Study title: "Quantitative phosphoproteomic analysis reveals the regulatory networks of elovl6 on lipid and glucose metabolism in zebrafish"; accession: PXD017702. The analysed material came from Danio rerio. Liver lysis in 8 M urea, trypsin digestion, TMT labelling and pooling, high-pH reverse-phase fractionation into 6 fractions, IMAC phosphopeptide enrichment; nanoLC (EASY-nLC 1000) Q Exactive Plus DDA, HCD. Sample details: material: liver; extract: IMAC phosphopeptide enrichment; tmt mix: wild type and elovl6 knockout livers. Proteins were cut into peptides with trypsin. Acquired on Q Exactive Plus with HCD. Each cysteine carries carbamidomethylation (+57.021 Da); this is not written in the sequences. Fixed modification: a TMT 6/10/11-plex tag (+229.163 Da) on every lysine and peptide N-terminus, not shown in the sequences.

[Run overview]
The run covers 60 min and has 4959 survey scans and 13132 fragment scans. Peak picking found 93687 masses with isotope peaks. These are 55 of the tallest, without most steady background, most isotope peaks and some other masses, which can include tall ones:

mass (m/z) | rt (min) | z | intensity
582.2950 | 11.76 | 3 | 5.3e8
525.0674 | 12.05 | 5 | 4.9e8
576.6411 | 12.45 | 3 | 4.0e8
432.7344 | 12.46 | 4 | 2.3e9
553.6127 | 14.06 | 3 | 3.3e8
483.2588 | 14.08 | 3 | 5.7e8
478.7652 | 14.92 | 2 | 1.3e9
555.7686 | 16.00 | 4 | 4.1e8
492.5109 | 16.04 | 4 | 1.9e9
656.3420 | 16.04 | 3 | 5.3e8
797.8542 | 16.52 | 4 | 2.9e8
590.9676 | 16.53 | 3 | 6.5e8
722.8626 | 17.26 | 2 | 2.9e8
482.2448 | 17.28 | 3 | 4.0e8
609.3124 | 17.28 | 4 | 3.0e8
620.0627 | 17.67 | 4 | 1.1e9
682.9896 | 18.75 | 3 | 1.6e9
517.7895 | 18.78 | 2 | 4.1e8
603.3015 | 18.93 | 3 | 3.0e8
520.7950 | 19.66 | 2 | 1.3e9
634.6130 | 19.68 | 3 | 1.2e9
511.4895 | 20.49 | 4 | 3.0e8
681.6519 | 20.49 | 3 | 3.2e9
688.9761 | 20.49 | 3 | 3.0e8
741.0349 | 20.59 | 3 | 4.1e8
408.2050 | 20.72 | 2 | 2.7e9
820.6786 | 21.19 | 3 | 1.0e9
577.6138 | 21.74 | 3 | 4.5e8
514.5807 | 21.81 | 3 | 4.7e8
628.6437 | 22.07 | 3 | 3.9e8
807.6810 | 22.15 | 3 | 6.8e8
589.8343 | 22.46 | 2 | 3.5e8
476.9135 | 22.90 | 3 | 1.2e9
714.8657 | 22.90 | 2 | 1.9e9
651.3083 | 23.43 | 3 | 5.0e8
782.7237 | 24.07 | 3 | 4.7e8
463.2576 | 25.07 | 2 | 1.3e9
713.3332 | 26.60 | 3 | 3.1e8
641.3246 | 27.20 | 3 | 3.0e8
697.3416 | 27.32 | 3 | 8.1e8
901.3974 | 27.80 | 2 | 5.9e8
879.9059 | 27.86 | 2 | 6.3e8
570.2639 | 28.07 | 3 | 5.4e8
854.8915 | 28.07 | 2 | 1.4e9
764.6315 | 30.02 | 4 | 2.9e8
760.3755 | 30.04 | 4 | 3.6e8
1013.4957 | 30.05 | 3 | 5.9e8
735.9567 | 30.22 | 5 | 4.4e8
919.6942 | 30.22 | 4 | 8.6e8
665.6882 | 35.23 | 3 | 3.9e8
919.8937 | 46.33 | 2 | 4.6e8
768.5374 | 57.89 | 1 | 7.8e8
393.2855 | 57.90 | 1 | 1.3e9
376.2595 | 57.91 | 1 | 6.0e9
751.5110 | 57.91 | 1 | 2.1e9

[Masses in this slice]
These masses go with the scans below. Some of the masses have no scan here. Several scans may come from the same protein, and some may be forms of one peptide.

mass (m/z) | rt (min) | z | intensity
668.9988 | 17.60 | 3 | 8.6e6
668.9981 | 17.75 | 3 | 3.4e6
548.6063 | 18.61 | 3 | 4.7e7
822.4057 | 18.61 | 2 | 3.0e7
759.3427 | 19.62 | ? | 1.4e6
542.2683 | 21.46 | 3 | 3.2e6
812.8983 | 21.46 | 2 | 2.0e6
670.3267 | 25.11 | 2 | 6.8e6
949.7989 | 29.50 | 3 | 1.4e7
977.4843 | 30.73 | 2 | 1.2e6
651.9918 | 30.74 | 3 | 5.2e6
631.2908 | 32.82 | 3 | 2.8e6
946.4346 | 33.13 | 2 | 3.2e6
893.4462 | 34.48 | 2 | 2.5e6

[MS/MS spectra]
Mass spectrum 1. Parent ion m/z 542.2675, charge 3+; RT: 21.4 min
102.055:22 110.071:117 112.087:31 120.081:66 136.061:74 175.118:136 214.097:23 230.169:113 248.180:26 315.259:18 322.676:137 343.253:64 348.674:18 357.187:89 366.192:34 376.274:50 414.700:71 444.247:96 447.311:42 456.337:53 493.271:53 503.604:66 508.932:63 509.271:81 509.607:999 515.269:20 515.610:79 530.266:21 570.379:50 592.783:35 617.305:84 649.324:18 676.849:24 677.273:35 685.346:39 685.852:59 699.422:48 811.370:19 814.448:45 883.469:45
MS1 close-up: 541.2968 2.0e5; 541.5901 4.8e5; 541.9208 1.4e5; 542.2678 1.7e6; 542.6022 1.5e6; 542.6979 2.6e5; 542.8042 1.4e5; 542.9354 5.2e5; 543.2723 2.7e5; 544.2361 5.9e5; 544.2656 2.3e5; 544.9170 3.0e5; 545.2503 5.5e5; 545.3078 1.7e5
Interpretation: LINEDS[Phospho]PSRER
Estimated confidence: secure
Protein: Nuclear receptor corepressor 2 isoform X1 (ncor2, A0AC58G7M0)
Assigned peaks:
102.055: imm E
112.087: imm R-NH3
175.118: y1
230.169: whole tag
315.259: a1
322.676: y5++
343.253: b1
357.187: y6-H3PO4++
414.700: y7-H3PO4++
456.337: b2
509.607: precursor-H3PO4+++
530.266: y4-NH3
570.379: b3
592.783: y10-H3PO4++
676.849: b10-H3PO4++
699.422: b4
814.448: b5
883.469: b6-H3PO4

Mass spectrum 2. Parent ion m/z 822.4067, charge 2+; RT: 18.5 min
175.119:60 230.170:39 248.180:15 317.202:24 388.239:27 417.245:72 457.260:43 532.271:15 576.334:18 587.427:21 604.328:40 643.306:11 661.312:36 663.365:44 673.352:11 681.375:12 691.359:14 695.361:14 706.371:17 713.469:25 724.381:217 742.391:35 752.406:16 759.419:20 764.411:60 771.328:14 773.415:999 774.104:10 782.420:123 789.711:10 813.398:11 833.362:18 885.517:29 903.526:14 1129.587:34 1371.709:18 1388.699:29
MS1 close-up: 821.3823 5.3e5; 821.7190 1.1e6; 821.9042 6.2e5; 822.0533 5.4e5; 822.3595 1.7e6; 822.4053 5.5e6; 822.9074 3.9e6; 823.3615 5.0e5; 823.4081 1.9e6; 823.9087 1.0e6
Interpretation: KGS[Phospho]GDEDLER
Estimated confidence: secure
Protein: Hepatoma-derived growth factor-related protein 3 (hdgfl3, Q5FVD1)
Assigned peaks:
175.119: y1
230.170: whole tag
417.245: y3
532.271: y4
587.427: b1
643.306: y5-H2O
661.312: y5
713.469: b3-H3PO4
773.415: precursor-H3PO4++
813.398: precursor-H2O++
833.362: y7
885.517: b5-H3PO4
1129.587: b7-H3PO4
1371.709: b9-H3PO4

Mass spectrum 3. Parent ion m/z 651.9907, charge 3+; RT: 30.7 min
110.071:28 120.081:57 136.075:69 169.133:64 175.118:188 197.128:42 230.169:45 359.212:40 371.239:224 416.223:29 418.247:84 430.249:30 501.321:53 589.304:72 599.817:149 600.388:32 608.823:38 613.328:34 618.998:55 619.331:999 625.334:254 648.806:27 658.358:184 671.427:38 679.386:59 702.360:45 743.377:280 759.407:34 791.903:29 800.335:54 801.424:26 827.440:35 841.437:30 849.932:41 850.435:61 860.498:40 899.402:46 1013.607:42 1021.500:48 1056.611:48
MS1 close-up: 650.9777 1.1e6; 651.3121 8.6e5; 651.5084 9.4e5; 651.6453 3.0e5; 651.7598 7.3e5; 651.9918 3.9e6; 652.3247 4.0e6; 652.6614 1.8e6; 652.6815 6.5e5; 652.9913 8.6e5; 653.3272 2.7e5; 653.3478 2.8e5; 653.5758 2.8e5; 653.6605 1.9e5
Interpretation: EALDTFDRPQT[Phospho]PVR
Estimated confidence: secure
Protein: TP53-binding protein 1 (tp53bp1, A0A8M6Z753)
Assigned peaks:
120.081: imm F
169.133: PV-CO internal
175.118: y1
197.128: PV internal
230.169: whole tag
359.212: b1
371.239: y3
418.247: y7-H3PO4++
430.249: b2
589.304: b8++
599.817: y10-H3PO4++
619.331: precursor-H3PO4+++
648.806: y10++
658.358: b4
679.386: y6-H3PO4
743.377: b11-H3PO4++
759.407: b5
791.903: b12-H3PO4++
841.437: b13-H3PO4++
1021.500: b7

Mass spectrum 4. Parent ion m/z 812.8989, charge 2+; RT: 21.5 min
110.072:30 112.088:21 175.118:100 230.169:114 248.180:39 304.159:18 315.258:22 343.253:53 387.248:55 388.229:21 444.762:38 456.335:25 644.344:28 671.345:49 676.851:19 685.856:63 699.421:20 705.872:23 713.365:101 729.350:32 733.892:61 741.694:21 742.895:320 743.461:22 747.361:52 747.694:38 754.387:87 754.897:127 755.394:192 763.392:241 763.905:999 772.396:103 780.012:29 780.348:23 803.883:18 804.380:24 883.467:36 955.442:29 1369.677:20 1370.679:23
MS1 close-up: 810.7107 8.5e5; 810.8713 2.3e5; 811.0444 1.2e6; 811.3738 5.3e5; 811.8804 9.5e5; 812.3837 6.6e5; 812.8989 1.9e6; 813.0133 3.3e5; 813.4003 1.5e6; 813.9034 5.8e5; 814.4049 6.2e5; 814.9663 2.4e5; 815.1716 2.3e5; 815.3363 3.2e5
The same neutral mass as scan 1, in a different charge state and at about the same time. The peaks in common include scan 1's b1, b2, b4 and y1.
Interpretation: LINEDS[Phospho]PSRER
Estimated confidence: probable
Protein: Nuclear receptor corepressor 2 isoform X1 (ncor2, A0AC58G7M0)
Assigned peaks:
112.088: imm R-NH3
175.118: y1
230.169: whole tag
304.159: y2
315.258: a1
343.253: b1
456.335: b2
644.344: y5
676.851: b10-H3PO4++
699.421: b4
713.365: y6-H3PO4
763.905: precursor-H3PO4++
803.883: precursor-H2O++
804.380: precursor-NH3++
883.467: b6-H3PO4

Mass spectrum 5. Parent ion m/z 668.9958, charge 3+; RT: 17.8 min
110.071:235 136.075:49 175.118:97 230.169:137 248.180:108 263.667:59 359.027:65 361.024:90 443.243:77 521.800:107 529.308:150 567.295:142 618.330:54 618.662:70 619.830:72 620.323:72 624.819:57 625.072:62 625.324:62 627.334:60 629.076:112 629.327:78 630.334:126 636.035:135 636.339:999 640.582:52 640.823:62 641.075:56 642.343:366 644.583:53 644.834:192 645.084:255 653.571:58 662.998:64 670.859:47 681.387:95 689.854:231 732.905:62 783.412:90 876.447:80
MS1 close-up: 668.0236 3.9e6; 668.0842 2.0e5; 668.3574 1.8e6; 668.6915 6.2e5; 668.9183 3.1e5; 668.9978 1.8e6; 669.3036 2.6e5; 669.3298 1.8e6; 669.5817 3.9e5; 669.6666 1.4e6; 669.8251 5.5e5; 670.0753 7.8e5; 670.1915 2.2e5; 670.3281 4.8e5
Interpretation: SSYPPPSHRAS[Phospho]PLSGR
Estimated confidence: probable
Protein: Nuclear receptor corepressor 2 isoform X1 (ncor2, A0AC58G7M0)
Assigned peaks:
110.071: imm H
136.075: imm Y
175.118: y1
230.169: whole tag
529.308: y5
567.295: b3
619.830: b9++
636.339: precursor-H3PO4+++
662.998: precursor-H2O+++
670.859: y13-H3PO4++
689.854: b11-H3PO4++

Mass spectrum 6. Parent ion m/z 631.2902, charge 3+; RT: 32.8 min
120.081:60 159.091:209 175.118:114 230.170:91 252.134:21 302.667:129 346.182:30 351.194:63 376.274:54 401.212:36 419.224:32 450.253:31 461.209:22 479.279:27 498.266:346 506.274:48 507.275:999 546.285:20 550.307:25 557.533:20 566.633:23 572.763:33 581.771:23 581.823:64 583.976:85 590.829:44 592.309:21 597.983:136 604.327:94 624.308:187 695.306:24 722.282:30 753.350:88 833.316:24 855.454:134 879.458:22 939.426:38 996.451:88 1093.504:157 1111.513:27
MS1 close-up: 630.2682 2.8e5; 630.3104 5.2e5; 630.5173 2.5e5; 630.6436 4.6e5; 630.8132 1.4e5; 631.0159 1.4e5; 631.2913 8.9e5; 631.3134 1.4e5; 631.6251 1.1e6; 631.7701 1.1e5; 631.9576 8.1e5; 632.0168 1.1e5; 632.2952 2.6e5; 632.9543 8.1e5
Interpretation: YGGPPPGWEGS[Phospho]PPER
Estimated confidence: secure
Protein: APOBEC1 complementation factor (a1cf, A0AB32TZ00)
Assigned peaks:
159.091: imm W
175.118: y1
230.170: whole tag
252.134: GPP internal
401.212: y3
450.253: b2
479.279: a3
498.266: y4
507.275: b3
604.327: b4
624.308: y6-H3PO4
722.282: y6
753.350: y7-H3PO4
833.316: y7-H2O
855.454: b7
939.426: y8-H3PO4
996.451: y9-H3PO4
1093.504: y10-H3PO4

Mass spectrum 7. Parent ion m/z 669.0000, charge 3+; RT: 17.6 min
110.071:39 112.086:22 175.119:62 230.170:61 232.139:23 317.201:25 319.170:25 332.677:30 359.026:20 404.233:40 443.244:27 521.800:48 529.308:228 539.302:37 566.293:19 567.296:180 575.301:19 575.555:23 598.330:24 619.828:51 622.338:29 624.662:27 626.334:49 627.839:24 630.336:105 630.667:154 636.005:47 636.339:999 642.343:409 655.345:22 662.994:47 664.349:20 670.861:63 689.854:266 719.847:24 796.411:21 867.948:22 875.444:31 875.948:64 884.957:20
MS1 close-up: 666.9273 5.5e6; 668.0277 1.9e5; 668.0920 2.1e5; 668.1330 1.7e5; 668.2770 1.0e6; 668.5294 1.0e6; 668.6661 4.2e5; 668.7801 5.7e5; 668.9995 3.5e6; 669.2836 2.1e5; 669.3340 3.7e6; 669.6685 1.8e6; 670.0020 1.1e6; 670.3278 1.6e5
The same precursor as scan 5 and at about the same time. The peaks in common include that scan's b3, b9++, y1 and y5.
Interpretation: SSYPPPSHRAS[Phospho]PLSGR
Estimated confidence: secure
Protein: Nuclear receptor corepressor 2 isoform X1 (ncor2, A0AC58G7M0)
Assigned peaks:
110.071: imm H
112.086: imm R-NH3
175.119: y1
230.170: whole tag
232.139: y2
317.201: b1
319.170: y3
404.233: b2
529.308: y5
539.302: a3
567.296: b3
575.301: PPSHR internal
598.330: y6-H3PO4
619.828: b9++
622.338: y12-H3PO4++
636.339: precursor-H3PO4+++
655.345: b10++
662.994: precursor-H2O+++
664.349: b4
670.861: y13-H3PO4++
689.854: b11-H3PO4++
719.847: y13++

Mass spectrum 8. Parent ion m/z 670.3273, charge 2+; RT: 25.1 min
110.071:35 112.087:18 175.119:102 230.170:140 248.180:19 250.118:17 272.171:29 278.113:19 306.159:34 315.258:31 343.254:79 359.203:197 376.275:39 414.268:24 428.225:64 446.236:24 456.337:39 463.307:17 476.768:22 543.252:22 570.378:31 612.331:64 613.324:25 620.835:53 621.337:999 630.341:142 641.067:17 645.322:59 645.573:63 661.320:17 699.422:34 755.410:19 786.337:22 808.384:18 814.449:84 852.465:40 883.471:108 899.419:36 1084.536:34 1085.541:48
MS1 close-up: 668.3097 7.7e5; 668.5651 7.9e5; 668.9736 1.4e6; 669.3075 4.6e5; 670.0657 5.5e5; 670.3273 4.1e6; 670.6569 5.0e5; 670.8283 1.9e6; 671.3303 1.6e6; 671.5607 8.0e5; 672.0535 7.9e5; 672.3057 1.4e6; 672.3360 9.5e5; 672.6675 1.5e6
Compared with scan 1, the neutral mass is about 285.14 Da lighter. Recurring here: scan 1's b1, b2, b3, b4, b5 and y1.
Interpretation: LINEDS[Phospho]PSR
Estimated confidence: secure
Protein: Nuclear receptor corepressor 2 isoform X1 (ncor2, A0AC58G7M0)
Assigned peaks:
112.087: imm R-NH3
175.119: y1
230.170: whole tag
315.258: a1
343.254: b1
359.203: y3
428.225: y4-H3PO4
456.337: b2
543.252: y5-H3PO4
570.378: b3
621.337: precursor-H3PO4++
661.320: precursor-H2O++
699.422: b4
786.337: y7-H3PO4
814.449: b5
883.471: b6-H3PO4
899.419: y8-H3PO4

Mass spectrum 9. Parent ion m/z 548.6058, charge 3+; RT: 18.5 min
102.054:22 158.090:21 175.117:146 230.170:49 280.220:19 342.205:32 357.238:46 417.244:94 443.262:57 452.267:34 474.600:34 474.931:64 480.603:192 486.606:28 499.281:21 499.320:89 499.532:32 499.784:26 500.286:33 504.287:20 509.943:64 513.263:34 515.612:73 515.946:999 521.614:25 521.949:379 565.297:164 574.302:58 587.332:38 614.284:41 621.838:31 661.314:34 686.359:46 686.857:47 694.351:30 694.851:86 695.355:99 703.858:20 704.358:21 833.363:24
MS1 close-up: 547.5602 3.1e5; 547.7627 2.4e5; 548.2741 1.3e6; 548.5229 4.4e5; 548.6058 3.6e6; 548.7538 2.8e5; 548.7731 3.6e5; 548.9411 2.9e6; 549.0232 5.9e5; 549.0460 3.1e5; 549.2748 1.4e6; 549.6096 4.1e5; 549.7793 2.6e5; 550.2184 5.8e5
The same neutral mass as scan 2, in a different charge state and at about the same time. Recurring here: that scan's y1, y3, y5 and y7.
Interpretation: KGS[Phospho]GDEDLER
Estimated confidence: secure
Protein: Hepatoma-derived growth factor-related protein 3 (hdgfl3, Q5FVD1)
Assigned peaks:
102.054: imm E
158.090: y1-NH3
175.117: y1
230.170: whole tag
357.238: b3-H3PO4++
417.244: y3
443.262: b5-H3PO4++
515.946: precursor-H3PO4+++
565.297: b7-H3PO4++
614.284: b7++
621.838: b8-H3PO4++
661.314: y5
686.359: b9-H3PO4++
686.857: b9-H3PO4++ 13C
833.363: y7

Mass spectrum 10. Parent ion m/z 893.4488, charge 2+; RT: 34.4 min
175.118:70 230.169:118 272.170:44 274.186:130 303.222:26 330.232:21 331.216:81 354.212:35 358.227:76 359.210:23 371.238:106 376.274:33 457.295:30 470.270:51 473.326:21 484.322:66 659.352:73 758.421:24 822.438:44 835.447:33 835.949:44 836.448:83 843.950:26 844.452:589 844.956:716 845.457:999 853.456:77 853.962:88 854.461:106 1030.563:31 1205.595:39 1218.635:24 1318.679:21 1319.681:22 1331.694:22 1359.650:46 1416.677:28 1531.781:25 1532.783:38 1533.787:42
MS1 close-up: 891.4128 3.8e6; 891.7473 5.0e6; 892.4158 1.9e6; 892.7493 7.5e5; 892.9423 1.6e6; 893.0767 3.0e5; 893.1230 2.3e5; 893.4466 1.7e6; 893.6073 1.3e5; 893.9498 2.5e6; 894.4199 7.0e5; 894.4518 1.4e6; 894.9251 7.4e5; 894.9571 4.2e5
Interpretation: EQSLNLAYS[Phospho]PTPR isolated at M+1
Estimated confidence: outside chance
Alternative assignments: EQS[Phospho]LNLAYSPTPR isolated at M+1, outside chance
Protein: Nuclear receptor corepressor 2 isoform X1 (ncor2, A0AC58G7M0), if the peptide is right
Assigned peaks (top candidate):
175.118: y1
230.169: whole tag
272.170: y2
331.216: a1
359.210: b1
470.270: y4
843.950: precursor-H3PO4++
844.452: precursor-H3PO4++ 13C
844.956: precursor-H3PO4++ 13C2
845.457: precursor-H3PO4++ 13C3

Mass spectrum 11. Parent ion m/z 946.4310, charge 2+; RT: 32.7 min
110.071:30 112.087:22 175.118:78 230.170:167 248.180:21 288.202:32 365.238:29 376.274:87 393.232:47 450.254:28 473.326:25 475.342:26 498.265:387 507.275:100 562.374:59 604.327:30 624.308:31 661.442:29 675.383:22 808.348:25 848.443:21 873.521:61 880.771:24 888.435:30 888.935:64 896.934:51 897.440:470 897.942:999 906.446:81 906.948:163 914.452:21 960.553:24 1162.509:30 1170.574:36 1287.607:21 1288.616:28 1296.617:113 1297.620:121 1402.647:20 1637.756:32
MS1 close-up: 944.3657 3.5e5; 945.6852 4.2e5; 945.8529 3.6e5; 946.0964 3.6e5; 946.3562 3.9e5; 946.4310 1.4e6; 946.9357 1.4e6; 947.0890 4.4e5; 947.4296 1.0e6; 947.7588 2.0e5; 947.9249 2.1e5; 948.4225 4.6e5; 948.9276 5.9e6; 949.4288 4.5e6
Same neutral mass as scan 6, in a different charge state and at about the same time. Shared peaks include that scan's b2, b3, b4, y1 and y4.
Interpretation: YGGPPPGWEGS[Phospho]PPER
Estimated confidence: secure
Protein: APOBEC1 complementation factor (a1cf, A0AB32TZ00)
Assigned peaks:
112.087: imm R-NH3
175.118: y1
230.170: whole tag
365.238: a1
393.232: b1
450.254: b2
498.265: y4
507.275: b3
604.327: b4
624.308: y6-H3PO4
897.440: precursor-H3PO4++
897.942: precursor-H3PO4++ 13C
1170.574: b9
1287.607: y12-H3PO4
1288.616: y12-H3PO4 13C
1296.617: b11-H3PO4
1297.620: b11-H3PO4 13C

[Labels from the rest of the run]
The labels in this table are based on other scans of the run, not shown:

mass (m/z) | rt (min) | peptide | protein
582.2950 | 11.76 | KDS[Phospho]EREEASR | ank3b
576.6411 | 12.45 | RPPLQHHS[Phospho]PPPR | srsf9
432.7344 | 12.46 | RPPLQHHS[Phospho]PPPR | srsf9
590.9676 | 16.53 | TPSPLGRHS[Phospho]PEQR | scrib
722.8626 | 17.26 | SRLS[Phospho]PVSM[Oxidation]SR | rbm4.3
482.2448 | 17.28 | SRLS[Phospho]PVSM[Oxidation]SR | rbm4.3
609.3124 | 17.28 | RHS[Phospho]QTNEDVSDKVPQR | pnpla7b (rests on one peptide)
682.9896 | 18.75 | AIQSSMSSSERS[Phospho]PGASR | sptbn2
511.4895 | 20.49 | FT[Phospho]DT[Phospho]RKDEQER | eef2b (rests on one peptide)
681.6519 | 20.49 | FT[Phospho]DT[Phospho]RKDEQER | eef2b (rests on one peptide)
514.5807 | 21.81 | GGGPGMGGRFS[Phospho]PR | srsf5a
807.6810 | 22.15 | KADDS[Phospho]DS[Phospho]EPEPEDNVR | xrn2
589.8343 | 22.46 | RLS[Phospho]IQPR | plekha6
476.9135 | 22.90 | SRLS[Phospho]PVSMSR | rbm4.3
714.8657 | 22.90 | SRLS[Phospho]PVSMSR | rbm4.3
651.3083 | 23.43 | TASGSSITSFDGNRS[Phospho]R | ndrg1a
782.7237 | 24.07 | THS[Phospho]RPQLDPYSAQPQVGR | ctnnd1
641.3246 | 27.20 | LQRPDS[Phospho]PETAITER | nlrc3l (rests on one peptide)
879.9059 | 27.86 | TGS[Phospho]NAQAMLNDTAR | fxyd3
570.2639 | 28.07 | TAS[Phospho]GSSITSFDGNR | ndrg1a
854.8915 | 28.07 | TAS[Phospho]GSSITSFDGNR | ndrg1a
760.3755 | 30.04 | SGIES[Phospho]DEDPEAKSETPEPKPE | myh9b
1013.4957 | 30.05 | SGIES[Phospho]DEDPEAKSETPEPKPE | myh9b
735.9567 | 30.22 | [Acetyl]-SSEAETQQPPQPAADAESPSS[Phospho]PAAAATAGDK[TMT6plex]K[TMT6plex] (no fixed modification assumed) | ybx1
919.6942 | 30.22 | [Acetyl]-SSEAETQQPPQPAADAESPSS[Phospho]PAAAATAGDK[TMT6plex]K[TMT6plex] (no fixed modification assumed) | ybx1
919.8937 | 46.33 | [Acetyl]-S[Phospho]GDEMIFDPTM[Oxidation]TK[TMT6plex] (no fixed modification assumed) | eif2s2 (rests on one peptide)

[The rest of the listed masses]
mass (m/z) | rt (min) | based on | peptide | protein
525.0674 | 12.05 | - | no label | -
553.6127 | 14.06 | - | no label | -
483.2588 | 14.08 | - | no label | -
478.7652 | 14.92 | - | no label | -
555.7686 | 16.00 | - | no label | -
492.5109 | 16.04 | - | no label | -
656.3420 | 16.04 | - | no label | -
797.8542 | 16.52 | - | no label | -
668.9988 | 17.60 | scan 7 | SSYPPPSHRAS[Phospho]PLSGR | ncor2
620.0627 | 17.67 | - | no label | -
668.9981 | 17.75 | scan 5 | SSYPPPSHRAS[Phospho]PLSGR | ncor2
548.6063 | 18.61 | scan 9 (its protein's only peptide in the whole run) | KGS[Phospho]GDEDLER | hdgfl3 (rests on one peptide)
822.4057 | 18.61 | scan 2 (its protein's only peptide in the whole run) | KGS[Phospho]GDEDLER | hdgfl3 (rests on one peptide)
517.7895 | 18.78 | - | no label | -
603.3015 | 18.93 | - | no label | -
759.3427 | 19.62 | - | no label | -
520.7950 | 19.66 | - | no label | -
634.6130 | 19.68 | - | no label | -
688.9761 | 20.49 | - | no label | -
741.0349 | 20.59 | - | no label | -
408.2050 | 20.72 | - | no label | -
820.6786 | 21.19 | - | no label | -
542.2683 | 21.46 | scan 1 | LINEDS[Phospho]PSRER | ncor2
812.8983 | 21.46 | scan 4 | LINEDS[Phospho]PSRER | ncor2
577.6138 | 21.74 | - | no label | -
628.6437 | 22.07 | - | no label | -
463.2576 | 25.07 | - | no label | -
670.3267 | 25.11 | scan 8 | LINEDS[Phospho]PSR | ncor2
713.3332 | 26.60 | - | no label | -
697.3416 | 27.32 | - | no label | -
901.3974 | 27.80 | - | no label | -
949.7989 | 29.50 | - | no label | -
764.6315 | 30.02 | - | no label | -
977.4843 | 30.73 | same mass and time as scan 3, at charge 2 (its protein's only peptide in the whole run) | EALDTFDRPQT[Phospho]PVR | tp53bp1 (rests on one peptide)
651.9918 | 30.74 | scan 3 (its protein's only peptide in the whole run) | EALDTFDRPQT[Phospho]PVR | tp53bp1 (rests on one peptide)
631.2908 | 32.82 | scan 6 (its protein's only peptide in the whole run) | YGGPPPGWEGS[Phospho]PPER | a1cf (rests on one peptide)
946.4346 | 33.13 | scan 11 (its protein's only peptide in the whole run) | YGGPPPGWEGS[Phospho]PPER | a1cf (rests on one peptide)
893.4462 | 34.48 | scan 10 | EQSLNLAYS[Phospho]PTPR isolated at M+1 (only a guess) | ncor2, if the peptide is right
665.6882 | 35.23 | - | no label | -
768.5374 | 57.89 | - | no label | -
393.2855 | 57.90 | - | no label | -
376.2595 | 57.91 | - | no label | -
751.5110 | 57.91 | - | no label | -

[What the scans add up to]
- Scans 1, 4, 5, 7 and 8: 3 peptides of Nuclear receptor corepressor 2 isoform X1 (ncor2, A0AC58G7M0). These scans cover residues 1181-1191 and 1446-1461 of its 2379 residues. Scan 10 may belong here too.